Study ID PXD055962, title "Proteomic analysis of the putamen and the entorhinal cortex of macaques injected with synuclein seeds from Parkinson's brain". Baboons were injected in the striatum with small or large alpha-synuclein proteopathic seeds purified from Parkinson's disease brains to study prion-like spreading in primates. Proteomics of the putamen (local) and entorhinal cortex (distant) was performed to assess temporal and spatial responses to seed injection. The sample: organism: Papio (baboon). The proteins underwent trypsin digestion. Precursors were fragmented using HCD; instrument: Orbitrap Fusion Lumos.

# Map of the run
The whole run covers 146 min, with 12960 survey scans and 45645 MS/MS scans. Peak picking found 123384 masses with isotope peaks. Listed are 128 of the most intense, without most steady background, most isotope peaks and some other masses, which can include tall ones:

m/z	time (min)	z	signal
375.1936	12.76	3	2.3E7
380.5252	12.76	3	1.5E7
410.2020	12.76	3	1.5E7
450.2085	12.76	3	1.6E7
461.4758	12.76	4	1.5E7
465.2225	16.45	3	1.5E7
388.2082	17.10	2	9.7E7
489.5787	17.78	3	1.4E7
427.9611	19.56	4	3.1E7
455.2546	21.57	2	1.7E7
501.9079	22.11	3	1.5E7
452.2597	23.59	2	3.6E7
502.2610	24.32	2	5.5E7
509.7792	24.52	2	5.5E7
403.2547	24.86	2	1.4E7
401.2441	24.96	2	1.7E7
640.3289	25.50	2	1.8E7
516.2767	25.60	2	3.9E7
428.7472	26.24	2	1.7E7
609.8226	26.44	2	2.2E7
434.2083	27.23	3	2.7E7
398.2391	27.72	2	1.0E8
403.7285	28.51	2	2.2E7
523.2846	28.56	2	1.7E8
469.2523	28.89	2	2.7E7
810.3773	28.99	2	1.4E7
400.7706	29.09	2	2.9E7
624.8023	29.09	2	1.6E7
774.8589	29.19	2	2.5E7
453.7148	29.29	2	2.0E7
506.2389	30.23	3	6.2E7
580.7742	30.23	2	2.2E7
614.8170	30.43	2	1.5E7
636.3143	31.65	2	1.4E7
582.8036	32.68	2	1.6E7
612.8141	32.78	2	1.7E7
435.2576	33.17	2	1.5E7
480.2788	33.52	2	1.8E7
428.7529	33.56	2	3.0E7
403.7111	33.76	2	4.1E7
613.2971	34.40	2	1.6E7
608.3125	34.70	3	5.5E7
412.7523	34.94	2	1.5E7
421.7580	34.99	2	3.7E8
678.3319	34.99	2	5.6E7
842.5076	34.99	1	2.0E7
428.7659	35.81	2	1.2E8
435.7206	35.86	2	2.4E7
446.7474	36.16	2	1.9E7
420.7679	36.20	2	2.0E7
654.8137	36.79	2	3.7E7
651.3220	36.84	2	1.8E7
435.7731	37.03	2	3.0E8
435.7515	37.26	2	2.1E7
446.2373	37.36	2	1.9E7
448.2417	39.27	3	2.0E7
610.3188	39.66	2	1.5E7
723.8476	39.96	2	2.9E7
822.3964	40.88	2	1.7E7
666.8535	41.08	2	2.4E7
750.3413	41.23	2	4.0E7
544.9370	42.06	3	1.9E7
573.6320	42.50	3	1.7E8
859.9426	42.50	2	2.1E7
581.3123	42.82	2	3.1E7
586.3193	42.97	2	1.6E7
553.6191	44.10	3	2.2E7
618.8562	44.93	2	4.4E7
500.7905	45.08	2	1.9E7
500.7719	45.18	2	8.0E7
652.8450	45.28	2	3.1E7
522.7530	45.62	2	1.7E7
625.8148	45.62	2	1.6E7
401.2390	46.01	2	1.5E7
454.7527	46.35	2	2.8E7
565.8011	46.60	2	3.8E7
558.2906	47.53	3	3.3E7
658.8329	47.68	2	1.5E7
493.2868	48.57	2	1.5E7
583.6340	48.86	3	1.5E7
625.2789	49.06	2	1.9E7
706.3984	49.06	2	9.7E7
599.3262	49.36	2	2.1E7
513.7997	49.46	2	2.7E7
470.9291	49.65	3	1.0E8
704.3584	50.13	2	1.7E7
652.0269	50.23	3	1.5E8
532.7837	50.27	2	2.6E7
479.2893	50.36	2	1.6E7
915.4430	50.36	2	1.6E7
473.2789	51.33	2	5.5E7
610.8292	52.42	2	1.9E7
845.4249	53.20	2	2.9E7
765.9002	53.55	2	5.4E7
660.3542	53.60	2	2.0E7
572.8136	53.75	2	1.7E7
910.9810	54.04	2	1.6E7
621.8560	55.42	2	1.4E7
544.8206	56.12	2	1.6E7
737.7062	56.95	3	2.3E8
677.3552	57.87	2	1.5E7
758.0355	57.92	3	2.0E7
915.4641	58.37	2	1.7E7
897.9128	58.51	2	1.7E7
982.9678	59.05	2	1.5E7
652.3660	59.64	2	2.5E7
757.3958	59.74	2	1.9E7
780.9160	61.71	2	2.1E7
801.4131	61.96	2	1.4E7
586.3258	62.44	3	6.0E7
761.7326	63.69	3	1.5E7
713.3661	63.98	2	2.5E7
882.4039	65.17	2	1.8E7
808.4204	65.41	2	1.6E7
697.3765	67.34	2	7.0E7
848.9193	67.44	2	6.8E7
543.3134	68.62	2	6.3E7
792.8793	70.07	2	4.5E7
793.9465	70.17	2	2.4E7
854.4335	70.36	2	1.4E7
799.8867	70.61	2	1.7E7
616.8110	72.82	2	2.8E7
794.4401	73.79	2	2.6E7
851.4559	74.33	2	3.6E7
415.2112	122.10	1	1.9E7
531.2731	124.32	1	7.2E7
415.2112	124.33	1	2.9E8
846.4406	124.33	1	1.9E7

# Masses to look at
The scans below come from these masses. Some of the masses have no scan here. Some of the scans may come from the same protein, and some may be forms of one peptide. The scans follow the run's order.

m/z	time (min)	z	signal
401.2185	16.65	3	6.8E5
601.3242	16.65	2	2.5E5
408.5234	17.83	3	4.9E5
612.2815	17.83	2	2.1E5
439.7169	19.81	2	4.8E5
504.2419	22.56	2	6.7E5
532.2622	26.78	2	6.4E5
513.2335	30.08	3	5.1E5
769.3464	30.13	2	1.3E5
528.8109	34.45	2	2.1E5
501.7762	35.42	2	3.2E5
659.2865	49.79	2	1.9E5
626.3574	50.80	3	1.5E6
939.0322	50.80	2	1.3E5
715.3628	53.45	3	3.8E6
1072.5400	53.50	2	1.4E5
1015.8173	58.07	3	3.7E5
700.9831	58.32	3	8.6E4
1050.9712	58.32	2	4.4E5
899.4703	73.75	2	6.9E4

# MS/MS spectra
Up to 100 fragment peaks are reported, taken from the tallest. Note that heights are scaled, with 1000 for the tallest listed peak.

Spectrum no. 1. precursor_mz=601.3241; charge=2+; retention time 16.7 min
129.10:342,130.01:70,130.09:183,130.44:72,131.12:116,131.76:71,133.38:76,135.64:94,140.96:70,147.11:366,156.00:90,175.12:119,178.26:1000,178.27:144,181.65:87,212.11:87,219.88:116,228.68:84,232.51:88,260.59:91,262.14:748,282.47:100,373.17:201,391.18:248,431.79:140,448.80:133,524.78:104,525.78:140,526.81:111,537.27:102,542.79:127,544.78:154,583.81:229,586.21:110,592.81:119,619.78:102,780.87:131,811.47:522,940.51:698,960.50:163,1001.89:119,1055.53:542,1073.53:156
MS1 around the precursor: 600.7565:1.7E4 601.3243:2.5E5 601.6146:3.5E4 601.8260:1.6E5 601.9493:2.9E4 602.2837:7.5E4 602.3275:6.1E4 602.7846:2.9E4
Matches:
* LQQKLAEEDK (very strong)
Protein: Mirror-image polydactyly 1 (MIPOL1, A0A2I3LFZ0, Papio anubis)
Fragment assignments:
147.11: y1
262.14: y2
391.18: y3
960.50: y8
544.78: y9++
811.47: b7
940.51: b8
1055.53: b9
129.10: y1-H2O
130.09: y1-NH3
373.17: y3-H2O
592.81: prec-NH3++

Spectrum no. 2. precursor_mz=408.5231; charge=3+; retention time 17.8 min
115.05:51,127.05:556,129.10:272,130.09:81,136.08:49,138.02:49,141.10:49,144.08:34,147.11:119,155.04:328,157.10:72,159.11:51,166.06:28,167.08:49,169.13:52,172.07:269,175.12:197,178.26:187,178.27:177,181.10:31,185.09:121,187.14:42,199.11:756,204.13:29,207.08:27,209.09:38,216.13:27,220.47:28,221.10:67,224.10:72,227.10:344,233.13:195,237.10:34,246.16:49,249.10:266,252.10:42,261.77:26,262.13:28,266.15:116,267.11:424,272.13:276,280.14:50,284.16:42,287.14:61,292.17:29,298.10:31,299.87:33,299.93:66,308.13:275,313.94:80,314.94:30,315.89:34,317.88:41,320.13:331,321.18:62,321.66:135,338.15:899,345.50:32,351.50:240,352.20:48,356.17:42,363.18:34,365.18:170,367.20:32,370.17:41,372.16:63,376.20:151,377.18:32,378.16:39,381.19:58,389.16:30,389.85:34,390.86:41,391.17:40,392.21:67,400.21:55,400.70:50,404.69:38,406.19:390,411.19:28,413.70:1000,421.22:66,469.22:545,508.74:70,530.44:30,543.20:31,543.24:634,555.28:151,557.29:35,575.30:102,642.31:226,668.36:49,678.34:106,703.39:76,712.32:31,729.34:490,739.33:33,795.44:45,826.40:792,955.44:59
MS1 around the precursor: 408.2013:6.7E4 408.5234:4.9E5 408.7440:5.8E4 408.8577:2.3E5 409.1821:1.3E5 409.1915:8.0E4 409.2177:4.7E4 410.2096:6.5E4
Matches:
* GNPEPSVHC[Carbamidomethyl]AR (very strong)
Protein: Intercellular adhesion molecule 5 (ICAM5, A0A0A0MUU6, Papio anubis)
Fragment assignments:
175.12: y1
246.16: y2
406.19: y3
543.24: y4
272.13: y4++
642.31: y5
321.66: y5++
729.34: y6
365.18: y6++
826.40: y7
413.70: y7++
955.44: y8
351.50: y9+++
172.07: b2
389.16: y3-NH3
712.32: y6-NH3
356.17: y6-H2O++
404.69: y7-H2O++
469.22: y8-H2O++
155.04: b2-NH3
252.10: b3-NH3
144.08: a2
157.10: int. PS-CO
167.08: int. PS-H2O
185.09: int. PS
199.11: int. PE-CO
209.09: int. PE-H2O
227.10: int. PE
266.15: int. PSV-H2O
284.16: int. PSV
298.10: int. HC[Carbamidomethyl]
411.19: int. PEPS
421.22: int. PSVH
Further peaks fit a co-eluting peptide: M[Oxidation]IYASSK/2 at m/z 408.20, with y1 147.11, y3 321.18, y4 392.21, y5 555.28, y6 668.36

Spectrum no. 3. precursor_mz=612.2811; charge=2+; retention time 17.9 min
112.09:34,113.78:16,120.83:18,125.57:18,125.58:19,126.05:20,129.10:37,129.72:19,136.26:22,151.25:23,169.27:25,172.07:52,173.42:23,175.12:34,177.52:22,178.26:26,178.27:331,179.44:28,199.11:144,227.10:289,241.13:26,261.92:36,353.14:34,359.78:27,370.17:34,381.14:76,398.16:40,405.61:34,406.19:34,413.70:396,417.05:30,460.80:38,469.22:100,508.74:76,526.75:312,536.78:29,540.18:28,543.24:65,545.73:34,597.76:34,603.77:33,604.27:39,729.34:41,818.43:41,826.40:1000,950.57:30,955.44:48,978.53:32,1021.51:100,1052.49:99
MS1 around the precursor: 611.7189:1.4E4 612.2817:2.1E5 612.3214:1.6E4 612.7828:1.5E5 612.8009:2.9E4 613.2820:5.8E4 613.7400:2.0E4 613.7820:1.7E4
Same neutral mass as scan 2, at another charge and at about the same time. Recurring here: that scan's b2, y1, y3, y4, y6, y7, y7++ and y8.
Matches:
* GNPEPSVHC[Carbamidomethyl]AR (very strong)
Protein: Intercellular adhesion molecule 5 (ICAM5, A0A0A0MUU6, Papio anubis)
Fragment assignments:
175.12: y1
406.19: y3
543.24: y4
729.34: y6
826.40: y7
413.70: y7++
955.44: y8
1052.49: y9
526.75: y9++
172.07: b2
398.16: b4
469.22: y8-H2O++
381.14: b4-NH3
241.13: a3
370.17: a4
603.77: prec-NH3++
199.11: int. PE-CO
227.10: int. PE
112.09: R-NH3 immonium
604.27: prec-NH3++ isotope

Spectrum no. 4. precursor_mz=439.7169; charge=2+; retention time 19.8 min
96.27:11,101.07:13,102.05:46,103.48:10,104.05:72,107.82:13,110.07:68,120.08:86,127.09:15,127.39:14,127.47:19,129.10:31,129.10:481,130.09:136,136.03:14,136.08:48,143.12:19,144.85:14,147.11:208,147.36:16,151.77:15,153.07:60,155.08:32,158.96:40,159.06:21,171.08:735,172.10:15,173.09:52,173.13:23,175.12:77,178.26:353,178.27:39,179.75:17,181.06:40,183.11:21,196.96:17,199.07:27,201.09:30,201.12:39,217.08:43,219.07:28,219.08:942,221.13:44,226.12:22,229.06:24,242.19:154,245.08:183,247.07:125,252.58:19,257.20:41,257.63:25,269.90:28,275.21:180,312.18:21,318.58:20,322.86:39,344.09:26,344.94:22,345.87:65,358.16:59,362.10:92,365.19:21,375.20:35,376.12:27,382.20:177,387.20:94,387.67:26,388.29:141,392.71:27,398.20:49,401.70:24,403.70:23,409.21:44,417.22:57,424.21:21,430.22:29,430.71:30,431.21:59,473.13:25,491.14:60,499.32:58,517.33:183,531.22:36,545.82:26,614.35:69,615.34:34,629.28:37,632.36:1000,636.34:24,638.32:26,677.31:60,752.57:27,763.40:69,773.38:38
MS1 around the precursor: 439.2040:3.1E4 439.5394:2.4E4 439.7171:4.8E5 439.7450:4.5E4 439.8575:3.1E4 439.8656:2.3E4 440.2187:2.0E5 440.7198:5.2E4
Matches:
* DMDELKK (very strong)
Protein: Sodium/potassium-transporting ATPase subunit alpha (ATP1A1, A0A2I3LI24, Papio anubis)
Fragment assignments:
147.11: y1
275.21: y2
388.29: y3
517.33: y4
632.36: y5
763.40: y6
382.20: y6++
247.07: b2
362.10: b3
491.14: b4
129.10: y1-H2O
130.09: y1-NH3
257.20: y2-H2O
499.32: y4-H2O
614.35: y5-H2O
615.34: y5-NH3
229.06: b2-H2O
344.09: b3-H2O
473.13: b4-H2O
219.08: a2
430.71: prec-H2O++
431.21: prec-NH3++
217.08: int. DE-CO
242.19: int. LK
245.08: int. DE
358.16: int. DEL
376.12: int. MDE
102.05: E immonium
104.05: M immonium

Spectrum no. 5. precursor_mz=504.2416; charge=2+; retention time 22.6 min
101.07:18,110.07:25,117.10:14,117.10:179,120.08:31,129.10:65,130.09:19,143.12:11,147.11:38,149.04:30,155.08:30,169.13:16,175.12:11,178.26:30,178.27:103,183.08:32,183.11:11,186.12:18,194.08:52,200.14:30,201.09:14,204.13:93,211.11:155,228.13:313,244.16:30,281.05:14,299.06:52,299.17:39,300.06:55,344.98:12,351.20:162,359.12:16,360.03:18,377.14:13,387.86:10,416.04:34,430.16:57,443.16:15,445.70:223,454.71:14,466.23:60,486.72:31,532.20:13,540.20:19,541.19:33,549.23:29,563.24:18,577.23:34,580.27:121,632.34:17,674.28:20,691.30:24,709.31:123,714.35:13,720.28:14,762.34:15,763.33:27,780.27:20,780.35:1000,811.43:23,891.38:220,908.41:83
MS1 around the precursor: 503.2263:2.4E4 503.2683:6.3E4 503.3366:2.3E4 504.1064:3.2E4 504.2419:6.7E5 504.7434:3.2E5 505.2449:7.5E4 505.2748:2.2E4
Matches:
* VQAENDFGK (very strong)
Protein: Neurofascin (NFASC, A0A096N2T9, Papio anubis)
Fragment assignments:
147.11: y1
204.13: y2
351.20: y3
466.23: y4
580.27: y5
709.31: y6
780.35: y7
908.41: y8
454.71: y8++
228.13: b2
299.17: b3
129.10: y1-H2O
130.09: y1-NH3
186.12: y2-H2O
563.24: y5-NH3
691.30: y6-H2O
762.34: y7-H2O
763.33: y7-NH3
891.38: y8-NH3
445.70: y8-H2O++
211.11: b2-NH3
200.14: a2
183.08: int. AE-H2O
201.09: int. AE
359.12: int. END
377.14: int. NDF
430.16: int. AEND
101.07: Q immonium
120.08: F immonium

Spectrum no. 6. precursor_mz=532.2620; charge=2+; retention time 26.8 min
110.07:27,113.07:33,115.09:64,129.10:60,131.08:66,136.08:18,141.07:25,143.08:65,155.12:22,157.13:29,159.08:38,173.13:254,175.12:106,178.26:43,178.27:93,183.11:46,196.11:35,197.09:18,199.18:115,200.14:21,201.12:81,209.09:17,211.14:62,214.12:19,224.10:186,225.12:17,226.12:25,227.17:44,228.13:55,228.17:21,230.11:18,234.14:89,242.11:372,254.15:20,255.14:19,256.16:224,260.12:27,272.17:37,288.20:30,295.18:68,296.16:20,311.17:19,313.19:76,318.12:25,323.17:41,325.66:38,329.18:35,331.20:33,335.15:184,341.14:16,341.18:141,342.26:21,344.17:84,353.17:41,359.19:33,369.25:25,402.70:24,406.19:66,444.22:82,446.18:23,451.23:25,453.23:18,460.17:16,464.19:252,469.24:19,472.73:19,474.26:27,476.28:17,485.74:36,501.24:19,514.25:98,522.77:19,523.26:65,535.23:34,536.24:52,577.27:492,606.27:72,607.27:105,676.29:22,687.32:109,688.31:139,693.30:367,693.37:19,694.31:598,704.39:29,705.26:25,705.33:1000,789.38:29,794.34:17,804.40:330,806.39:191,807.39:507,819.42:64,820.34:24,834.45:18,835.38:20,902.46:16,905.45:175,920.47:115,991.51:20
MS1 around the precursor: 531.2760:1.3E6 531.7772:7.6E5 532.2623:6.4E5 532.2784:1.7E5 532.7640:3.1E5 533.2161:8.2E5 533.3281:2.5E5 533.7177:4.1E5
Matches:
* GTTVQLEC[Carbamidomethyl]R (very strong)
Protein: Neurofascin (NFASC, A0A096N2T9, Papio anubis)
Fragment assignments:
175.12: y1
335.15: y2
464.19: y3
577.27: y4
705.33: y5
353.17: y5++
804.40: y6
402.70: y6++
905.45: y7
453.23: y7++
159.08: b2
260.12: b3
359.19: b4
318.12: y2-NH3
446.18: y3-H2O
687.32: y5-H2O
688.31: y5-NH3
344.17: y5-H2O++
444.22: y7-H2O++
141.07: b2-H2O
242.11: b3-H2O
341.18: b4-H2O
469.24: b5-H2O
131.08: a2
331.20: a4
523.26: prec-H2O++
173.13: int. TV-CO
183.11: int. TV-H2O
200.14: int. VQ-CO
201.12: int. TV
228.13: int. VQ
311.17: int. TVQ-H2O
329.18: int. TVQ
Further peaks fit a co-eluting peptide: AAIISAEGDSK/2 at m/z 531.28, with b2 143.08, y2 234.14, b3 256.16, b4 369.25, y4 406.19, y5 535.23, y6 606.27, y7 693.30, y8 806.39

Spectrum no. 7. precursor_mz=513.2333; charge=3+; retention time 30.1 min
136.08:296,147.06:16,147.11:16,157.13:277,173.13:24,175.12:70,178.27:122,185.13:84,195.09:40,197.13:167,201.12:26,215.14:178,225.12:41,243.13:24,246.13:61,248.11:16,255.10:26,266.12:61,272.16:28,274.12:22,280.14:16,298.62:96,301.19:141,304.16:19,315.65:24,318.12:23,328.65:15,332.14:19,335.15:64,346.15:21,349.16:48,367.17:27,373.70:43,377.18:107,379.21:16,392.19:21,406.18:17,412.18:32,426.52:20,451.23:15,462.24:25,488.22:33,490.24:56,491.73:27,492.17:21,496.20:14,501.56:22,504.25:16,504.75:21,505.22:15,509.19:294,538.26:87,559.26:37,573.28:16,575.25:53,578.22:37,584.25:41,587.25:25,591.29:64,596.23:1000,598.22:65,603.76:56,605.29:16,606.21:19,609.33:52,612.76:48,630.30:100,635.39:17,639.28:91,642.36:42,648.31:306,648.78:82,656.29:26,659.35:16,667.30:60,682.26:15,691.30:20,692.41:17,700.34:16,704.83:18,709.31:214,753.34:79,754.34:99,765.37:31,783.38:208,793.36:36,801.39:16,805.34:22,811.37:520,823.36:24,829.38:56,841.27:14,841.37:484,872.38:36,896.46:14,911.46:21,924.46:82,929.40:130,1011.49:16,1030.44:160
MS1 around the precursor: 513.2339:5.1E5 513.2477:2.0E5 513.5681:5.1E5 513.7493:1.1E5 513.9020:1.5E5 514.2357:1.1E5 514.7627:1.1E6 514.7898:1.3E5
Matches:
* ELAGHTGYLSC[Propionamide]C[Carbamidomethyl]R (strong)
Protein: G protein subunit beta 1 (GNB1, A0A096N6G8, Papio anubis)
Fragment assignments:
175.12: y1
335.15: y2
509.19: y3
255.10: y3++
596.23: y4
298.62: y4++
709.31: y5
872.38: y6
929.40: y7
1030.44: y8
584.25: y9++
612.76: y10++
704.83: y12++
243.13: b2
829.38: b8
318.12: y2-NH3
492.17: y3-NH3
578.22: y4-H2O
691.30: y5-H2O
346.15: y5-H2O++
575.25: y9-H2O++
603.76: y10-H2O++
639.28: y11-H2O++
225.12: b2-H2O
490.24: b5-H2O
591.29: b6-H2O
648.31: b7-H2O
811.37: b8-H2O
924.46: b9-H2O
1011.49: b10-H2O
215.14: a2
801.39: a8
157.13: int. LA-CO
173.13: int. LS-CO
185.13: int. LA
195.09: int. GH
201.12: int. LS
266.12: int. AGH
367.17: int. AGHT
379.21: int. LAGH
136.08: Y immonium

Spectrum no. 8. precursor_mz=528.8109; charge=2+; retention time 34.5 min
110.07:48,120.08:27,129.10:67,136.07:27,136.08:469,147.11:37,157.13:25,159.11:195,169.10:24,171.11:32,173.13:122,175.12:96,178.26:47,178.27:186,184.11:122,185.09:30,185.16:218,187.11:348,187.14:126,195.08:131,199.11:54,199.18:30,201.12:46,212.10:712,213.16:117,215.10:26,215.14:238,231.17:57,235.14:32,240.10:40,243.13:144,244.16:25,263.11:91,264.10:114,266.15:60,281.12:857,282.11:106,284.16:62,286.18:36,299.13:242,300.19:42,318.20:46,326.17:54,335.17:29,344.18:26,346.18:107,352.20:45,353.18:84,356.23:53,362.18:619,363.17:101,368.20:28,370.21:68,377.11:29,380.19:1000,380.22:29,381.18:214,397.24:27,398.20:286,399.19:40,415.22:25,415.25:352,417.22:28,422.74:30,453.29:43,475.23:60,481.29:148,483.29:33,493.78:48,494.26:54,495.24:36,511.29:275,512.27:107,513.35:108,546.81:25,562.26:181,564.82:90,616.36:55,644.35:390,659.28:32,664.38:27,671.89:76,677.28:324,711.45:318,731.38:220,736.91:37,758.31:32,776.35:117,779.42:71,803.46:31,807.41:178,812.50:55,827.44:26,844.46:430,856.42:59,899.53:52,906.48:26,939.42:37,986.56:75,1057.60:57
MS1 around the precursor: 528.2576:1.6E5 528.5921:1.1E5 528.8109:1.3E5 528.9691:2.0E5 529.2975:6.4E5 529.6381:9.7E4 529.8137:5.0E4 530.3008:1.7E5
Matches:
* VILSNIQNR (strong)
Protein: Tetratricopeptide repeat protein 7B (TTC7B, A0A2I3NHH9, Papio anubis)
Fragment assignments:
175.12: y1
417.22: y3
644.35: y5
731.38: y6
844.46: y7
422.74: y7++
213.16: b2
827.44: y7-NH3
185.16: a2
Further peaks fit a co-eluting peptide: RGPGLYYVDSEGNR/3 at m/z 528.26, with y3 346.18, b4 368.20, y4 475.23, b5 481.29, y5 562.26, y6 677.28, y7 776.35, b7 807.41, b8 906.48, y8 939.42

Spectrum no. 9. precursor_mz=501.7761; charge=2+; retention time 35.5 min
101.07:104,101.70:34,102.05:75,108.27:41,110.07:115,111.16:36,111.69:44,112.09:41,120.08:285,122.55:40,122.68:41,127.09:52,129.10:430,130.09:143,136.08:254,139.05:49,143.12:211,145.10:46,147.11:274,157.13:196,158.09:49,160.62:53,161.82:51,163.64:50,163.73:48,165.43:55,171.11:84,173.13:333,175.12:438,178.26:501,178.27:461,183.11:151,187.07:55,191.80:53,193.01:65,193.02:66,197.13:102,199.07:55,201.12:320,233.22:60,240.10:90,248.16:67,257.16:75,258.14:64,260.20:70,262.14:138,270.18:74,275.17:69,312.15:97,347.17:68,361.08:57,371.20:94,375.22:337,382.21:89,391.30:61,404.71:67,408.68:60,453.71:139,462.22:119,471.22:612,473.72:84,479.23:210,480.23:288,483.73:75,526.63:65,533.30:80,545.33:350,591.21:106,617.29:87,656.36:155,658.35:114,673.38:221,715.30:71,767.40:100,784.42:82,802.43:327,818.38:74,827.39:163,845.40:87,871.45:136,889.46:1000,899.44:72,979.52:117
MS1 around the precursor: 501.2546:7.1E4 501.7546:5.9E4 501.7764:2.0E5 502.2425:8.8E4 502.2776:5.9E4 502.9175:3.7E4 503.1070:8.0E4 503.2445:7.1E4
Matches:
* LSEQGILDK (very strong)
Protein: Glutamate receptor (GRIA3, A0A2I3LKW6, Papio anubis)
Fragment assignments:
147.11: y1
262.14: y2
375.22: y3
545.33: y5
673.38: y6
802.43: y7
889.46: y8
201.12: b2
129.10: y1-H2O
130.09: y1-NH3
656.36: y6-NH3
784.42: y7-H2O
871.45: y8-H2O
183.11: b2-H2O
312.15: b3-H2O
173.13: a2
101.07: Q immonium
102.05: E immonium

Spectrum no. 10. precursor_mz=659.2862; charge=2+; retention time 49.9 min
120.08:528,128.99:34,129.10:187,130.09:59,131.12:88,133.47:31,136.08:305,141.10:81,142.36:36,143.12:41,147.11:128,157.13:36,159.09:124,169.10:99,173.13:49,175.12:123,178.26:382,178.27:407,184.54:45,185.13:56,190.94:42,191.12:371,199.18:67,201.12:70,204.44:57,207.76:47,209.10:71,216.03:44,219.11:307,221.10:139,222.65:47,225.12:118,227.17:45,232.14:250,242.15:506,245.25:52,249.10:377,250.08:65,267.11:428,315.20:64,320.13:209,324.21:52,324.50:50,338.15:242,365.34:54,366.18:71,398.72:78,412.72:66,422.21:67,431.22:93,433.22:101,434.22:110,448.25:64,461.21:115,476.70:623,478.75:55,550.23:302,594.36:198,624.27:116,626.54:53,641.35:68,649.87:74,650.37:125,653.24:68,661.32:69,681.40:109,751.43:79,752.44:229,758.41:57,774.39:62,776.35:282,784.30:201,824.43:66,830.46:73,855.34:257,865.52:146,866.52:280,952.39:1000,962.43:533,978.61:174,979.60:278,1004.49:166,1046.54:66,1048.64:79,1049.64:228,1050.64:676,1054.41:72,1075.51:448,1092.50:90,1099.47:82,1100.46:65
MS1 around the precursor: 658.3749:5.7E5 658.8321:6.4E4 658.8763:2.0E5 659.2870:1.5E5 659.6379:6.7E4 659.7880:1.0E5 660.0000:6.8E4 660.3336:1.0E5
Matches:
* AFFPAC[Carbamidomethyl]YGGDGR (very strong)
Protein: Vesicular inhibitory amino acid transporter (SLC32A1, A0A8I5N7P4, Papio anubis)
Fragment assignments:
175.12: y1
232.14: y2
461.21: y5
624.27: y6
784.30: y7
855.34: y8
952.39: y9
476.70: y9++
1099.47: y10
550.23: y10++
219.11: b2
366.18: b3
191.12: a2
120.08: F immonium
136.08: Y immonium
Further peaks fit a co-eluting peptide: LQLWDTAGQER/2 at m/z 658.83, with b2 242.15, y6 661.32, y7 776.35, y8 962.43, y9 1075.51

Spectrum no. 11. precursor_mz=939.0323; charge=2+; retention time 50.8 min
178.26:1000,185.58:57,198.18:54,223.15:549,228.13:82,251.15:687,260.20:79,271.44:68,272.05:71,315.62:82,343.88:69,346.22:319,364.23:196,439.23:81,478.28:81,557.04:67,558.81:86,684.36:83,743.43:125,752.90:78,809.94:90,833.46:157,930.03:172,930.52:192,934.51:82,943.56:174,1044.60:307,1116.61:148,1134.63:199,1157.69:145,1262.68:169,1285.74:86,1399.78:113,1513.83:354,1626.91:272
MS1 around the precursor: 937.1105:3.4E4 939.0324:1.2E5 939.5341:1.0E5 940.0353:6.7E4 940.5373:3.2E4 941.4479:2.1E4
Matches:
* HLINNQLTTVQQNLIK (very strong)
Protein: ATP synthase subunit a (ATP6, K9MVJ5, Papio anubis)
Fragment assignments:
260.20: y2
743.43: y6
943.56: y8
1044.60: y9
1157.69: y10
1285.74: y11
1399.78: y12
1513.83: y13
1626.91: y14
251.15: b2
364.23: b3
478.28: b4
833.46: b7
934.51: b8
1134.63: b10
1262.68: b11
752.90: b13++
346.22: b3-H2O
1116.61: b10-H2O
558.81: b10-H2O++
223.15: a2
930.03: prec-H2O++
930.52: prec-NH3++
228.13: int. IN

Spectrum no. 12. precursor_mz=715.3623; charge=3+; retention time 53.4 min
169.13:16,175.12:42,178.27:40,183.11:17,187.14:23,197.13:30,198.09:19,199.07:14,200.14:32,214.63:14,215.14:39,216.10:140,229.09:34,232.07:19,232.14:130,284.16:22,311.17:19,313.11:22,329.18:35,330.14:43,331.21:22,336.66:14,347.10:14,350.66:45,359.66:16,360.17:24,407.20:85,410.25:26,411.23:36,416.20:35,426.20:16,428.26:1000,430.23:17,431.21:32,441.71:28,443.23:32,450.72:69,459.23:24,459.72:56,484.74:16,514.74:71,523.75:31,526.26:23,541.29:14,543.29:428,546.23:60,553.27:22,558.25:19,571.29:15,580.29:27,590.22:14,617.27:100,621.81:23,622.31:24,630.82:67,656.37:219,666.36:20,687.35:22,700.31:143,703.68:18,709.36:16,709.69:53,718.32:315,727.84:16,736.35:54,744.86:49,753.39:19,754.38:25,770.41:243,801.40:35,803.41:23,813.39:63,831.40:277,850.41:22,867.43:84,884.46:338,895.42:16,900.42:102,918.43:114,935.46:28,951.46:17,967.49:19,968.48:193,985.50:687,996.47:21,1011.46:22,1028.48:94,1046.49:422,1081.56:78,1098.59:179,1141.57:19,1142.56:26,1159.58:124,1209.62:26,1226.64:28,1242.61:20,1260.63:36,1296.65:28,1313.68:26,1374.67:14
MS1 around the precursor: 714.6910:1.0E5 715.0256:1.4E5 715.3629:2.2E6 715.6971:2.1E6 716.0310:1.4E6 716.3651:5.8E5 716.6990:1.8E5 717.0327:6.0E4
Matches:
* KAC[Carbamidomethyl]ADATLSQITNNIDPVGR (very strong)
Protein: G protein subunit beta 1 (GNB1, A0A096N6G8, Papio anubis)
Fragment assignments:
175.12: y1
232.14: y2
331.21: y3
428.26: y4
214.63: y4++
543.29: y5
656.37: y6
770.41: y7
884.46: y8
985.50: y9
1098.59: y10
1226.64: y11
1313.68: y12
200.14: b2
360.17: b3
431.21: b4
546.23: b5
617.27: b6
718.32: b7
359.66: b7++
831.40: b8
416.20: b8++
918.43: b9
459.72: b9++
1046.49: b10
523.75: b10++
1159.58: b11
580.29: b11++
1260.63: b12
630.82: b12++
1374.67: b13
744.86: b14++
801.40: b15++
410.25: y4-H2O
411.23: y4-NH3
526.26: y5-NH3
753.39: y7-NH3
867.43: y8-NH3
967.49: y9-H2O
968.48: y9-NH3
484.74: y9-NH3++
1081.56: y10-NH3
541.29: y10-NH3++
1209.62: y11-NH3
1296.65: y12-NH3
183.11: b2-NH3
700.31: b7-H2O
350.66: b7-H2O++
813.39: b8-H2O
407.20: b8-H2O++
900.42: b9-H2O
450.72: b9-H2O++
1028.48: b10-H2O
514.74: b10-H2O++
1141.57: b11-H2O
571.29: b11-H2O++
1242.61: b12-H2O
621.81: b12-H2O++
622.31: b12-NH3++
736.35: b14-NH3++
850.41: b16-NH3++
803.41: a8
709.36: prec-H2O+++
709.69: prec-NH3+++
169.13: int. PV-CO
187.14: int. TL-CO
197.13: int. PV
198.09: int. SQ-H2O
215.14: int. TL
216.10: int. SQ
229.09: int. NN
232.07: int. AC[Carbamidomethyl]
311.17: int. LSQ-H2O
329.18: int. LSQ
330.14: int. TNN
347.10: int. C[Carbamidomethyl]AD
430.23: int. TLSQ
443.23: int. ITNN
1142.56: b11-H2O isotope

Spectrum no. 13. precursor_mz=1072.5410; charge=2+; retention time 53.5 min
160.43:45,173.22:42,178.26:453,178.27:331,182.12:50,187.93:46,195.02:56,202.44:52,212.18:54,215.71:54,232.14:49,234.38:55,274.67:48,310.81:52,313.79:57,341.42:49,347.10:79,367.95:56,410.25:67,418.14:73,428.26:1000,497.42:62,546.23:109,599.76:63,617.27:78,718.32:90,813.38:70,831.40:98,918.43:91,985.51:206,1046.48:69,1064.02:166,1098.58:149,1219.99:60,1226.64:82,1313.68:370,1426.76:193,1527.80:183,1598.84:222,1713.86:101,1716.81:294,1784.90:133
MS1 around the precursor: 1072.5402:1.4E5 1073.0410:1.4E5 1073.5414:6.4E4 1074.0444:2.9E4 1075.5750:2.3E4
The same neutral mass as scan 12, at another charge and at about the same time. The peaks in common include scan 12's b9, b10, y2, y4, y9, y10, y11 and y12.
Matches:
* KAC[Carbamidomethyl]ADATLSQITNNIDPVGR (very strong)
Protein: G protein subunit beta 1 (GNB1, A0A096N6G8, Papio anubis)
Fragment assignments:
232.14: y2
428.26: y4
985.51: y9
1098.58: y10
1226.64: y11
1313.68: y12
1426.76: y13
1527.80: y14
1598.84: y15
1713.86: y16
1784.90: y17
546.23: b5
617.27: b6
718.32: b7
831.40: b8
918.43: b9
1046.48: b10
1716.81: b16
410.25: y4-H2O
813.38: b8-H2O
1064.02: prec-NH3++
347.10: int. C[Carbamidomethyl]AD
418.14: int. AC[Carbamidomethyl]AD

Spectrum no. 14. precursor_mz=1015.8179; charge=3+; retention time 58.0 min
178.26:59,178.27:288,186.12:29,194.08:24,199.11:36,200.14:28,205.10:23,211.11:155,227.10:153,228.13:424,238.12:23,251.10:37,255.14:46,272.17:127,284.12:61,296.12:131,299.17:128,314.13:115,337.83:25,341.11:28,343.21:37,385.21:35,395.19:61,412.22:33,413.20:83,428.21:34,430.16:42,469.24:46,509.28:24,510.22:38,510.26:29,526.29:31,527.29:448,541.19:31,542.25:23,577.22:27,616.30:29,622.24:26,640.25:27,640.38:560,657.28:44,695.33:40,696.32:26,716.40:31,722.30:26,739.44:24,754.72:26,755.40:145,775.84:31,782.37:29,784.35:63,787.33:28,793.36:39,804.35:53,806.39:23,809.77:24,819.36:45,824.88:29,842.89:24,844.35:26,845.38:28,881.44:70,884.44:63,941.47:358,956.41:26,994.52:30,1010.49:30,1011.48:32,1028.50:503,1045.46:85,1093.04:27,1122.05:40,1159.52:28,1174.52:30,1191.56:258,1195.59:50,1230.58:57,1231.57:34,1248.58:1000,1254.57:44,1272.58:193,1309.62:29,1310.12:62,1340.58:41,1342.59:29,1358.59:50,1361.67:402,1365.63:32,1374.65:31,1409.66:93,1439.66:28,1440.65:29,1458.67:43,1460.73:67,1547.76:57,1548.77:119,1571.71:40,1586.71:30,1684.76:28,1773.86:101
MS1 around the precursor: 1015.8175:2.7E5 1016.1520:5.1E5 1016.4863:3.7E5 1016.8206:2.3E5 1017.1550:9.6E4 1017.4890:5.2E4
Matches:
* VQAENDFGKGPEPESVIGYSGEDLPSAPR (very strong)
Protein: Neurofascin (NFASC, A0A096N2T9, Papio anubis)
Fragment assignments:
272.17: y2
343.21: y3
527.29: y5
640.38: y6
755.40: y7
884.44: y8
941.47: y9
1028.50: y10
1191.56: y11
1248.58: y12
1361.67: y13
1460.73: y14
1547.76: y15
1773.86: y17
1093.04: y21++
1309.62: y25++
1409.66: y27++
228.13: b2
299.17: b3
428.21: b4
542.25: b5
657.28: b6
804.35: b7
1272.58: b12
793.36: b15++
1684.76: b16
842.89: b16++
255.14: y2-NH3
509.28: y5-H2O
510.26: y5-NH3
1010.49: y10-H2O
1174.52: y11-NH3
1230.58: y12-H2O
1365.63: y26-NH3++
211.11: b2-NH3
640.25: b6-NH3
1254.57: b12-H2O
784.35: b15-H2O++
200.14: a2
186.12: int. GK
199.11: int. PE-CO
205.10: int. FG
227.10: int. PE
251.10: int. YS
284.12: int. GPE
296.12: int. PES-H2O
314.13: int. PES
412.22: int. KGPE
413.20: int. PESV
430.16: int. AEND
526.29: int. PESVI
1011.48: y10-H2O isotope
1310.12: y25++ isotope

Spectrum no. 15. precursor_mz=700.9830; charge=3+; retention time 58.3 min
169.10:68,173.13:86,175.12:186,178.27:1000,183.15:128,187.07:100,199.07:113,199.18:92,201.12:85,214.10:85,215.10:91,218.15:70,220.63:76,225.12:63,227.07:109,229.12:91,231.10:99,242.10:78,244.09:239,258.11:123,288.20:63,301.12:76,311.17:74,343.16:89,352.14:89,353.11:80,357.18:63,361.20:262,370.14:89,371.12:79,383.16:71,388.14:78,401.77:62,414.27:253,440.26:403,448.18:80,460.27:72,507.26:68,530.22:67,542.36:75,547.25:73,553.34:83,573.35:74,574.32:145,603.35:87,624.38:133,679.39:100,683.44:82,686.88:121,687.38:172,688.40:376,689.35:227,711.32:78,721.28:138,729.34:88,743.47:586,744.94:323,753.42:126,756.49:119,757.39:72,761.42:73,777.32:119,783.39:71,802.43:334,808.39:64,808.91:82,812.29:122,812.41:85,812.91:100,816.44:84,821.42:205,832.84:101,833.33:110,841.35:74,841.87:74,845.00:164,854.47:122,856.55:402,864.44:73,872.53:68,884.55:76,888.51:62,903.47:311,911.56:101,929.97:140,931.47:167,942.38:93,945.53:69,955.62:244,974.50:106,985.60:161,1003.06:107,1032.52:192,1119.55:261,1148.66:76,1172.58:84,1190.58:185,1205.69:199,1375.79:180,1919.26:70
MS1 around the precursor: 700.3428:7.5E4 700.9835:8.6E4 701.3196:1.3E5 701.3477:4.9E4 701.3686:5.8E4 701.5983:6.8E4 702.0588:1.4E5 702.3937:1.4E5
Matches:
* DQGSYTC[Carbamidomethyl]VASTELDQDLAK (very strong)
Protein: Neurofascin (NFASC, A0A096N2T9, Papio anubis)
Fragment assignments:
218.15: y2
574.32: y5
689.35: y6
802.43: y7
931.47: y8
1032.52: y9
1119.55: y10
1190.58: y11
244.09: b2
301.12: b3
388.14: b4
812.29: b7
201.12: y2-NH3
1172.58: y11-H2O
227.07: b2-NH3
370.14: b4-H2O
371.12: b4-NH3
Further peaks fit a co-eluting peptide: QLQEETPPGGPLTEALPPAR/3 at m/z 701.03, with y1 175.12, y4 440.26, y5 553.34, y6 624.38, b6 729.34, y7 753.42, y8 854.47

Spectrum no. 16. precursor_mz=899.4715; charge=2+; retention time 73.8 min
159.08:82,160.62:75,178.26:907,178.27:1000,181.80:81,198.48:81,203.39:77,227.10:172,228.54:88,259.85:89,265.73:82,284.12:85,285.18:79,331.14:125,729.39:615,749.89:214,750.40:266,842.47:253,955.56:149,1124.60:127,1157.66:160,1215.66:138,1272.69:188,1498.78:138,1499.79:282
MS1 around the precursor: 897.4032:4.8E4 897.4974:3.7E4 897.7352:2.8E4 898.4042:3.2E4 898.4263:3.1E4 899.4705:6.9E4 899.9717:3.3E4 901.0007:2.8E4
Matches:
* DALPEGPYLLPSGALER (strong)
Protein: Seizure 6-like protein (SEZ6L, A0A2I3NC83, Papio anubis)
Fragment assignments:
729.39: y7
842.47: y8
955.56: y9
1215.66: y11
1272.69: y12
1498.78: y14
749.89: y14++
159.08: a2
284.12: int. PEG
750.40: y14++ isotope

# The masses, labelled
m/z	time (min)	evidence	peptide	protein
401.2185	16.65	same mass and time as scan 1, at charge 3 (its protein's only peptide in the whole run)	LQQKLAEEDK	MIPOL1 (rests on one peptide)
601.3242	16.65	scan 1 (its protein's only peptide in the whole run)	LQQKLAEEDK	MIPOL1 (rests on one peptide)
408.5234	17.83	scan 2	GNPEPSVHC[Carbamidomethyl]AR	ICAM5
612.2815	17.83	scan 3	GNPEPSVHC[Carbamidomethyl]AR	ICAM5
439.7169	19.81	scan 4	DMDELKK	ATP1A1
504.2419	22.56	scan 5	VQAENDFGK	NFASC
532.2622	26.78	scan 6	GTTVQLEC[Carbamidomethyl]R	NFASC
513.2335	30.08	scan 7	ELAGHTGYLSC[Propionamide]C[Carbamidomethyl]R	GNB1
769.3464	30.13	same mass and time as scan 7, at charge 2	ELAGHTGYLSC[Propionamide]C[Carbamidomethyl]R	GNB1
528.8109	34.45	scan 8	VILSNIQNR	TTC7B
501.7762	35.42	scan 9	LSEQGILDK	GRIA3
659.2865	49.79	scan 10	AFFPAC[Carbamidomethyl]YGGDGR	SLC32A1
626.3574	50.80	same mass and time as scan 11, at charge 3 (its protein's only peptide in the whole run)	HLINNQLTTVQQNLIK	ATP6 (rests on one peptide)
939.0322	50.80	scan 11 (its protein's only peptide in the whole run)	HLINNQLTTVQQNLIK	ATP6 (rests on one peptide)
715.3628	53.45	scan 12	KAC[Carbamidomethyl]ADATLSQITNNIDPVGR	GNB1
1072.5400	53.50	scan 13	KAC[Carbamidomethyl]ADATLSQITNNIDPVGR	GNB1
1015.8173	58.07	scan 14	VQAENDFGKGPEPESVIGYSGEDLPSAPR	NFASC
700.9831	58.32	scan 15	DQGSYTC[Carbamidomethyl]VASTELDQDLAK	NFASC
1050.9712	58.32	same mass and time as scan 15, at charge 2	DQGSYTC[Carbamidomethyl]VASTELDQDLAK	NFASC
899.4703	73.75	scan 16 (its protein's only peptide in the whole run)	DALPEGPYLLPSGALER	SEZ6L (rests on one peptide)

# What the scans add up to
- Scans 5, 6, 14 and 15: 4 peptides of Neurofascin (NFASC, A0A096N2T9, Papio anubis). These scans cover residues 655-663, 705-723 and 920-948 of its 1357 residues.
- Scans 7, 12 and 13: 2 peptides of G protein subunit beta 1 (GNB1, A0A096N6G8, Papio anubis). These scans cover residues 23-42 and 138-150 of its 340 residues.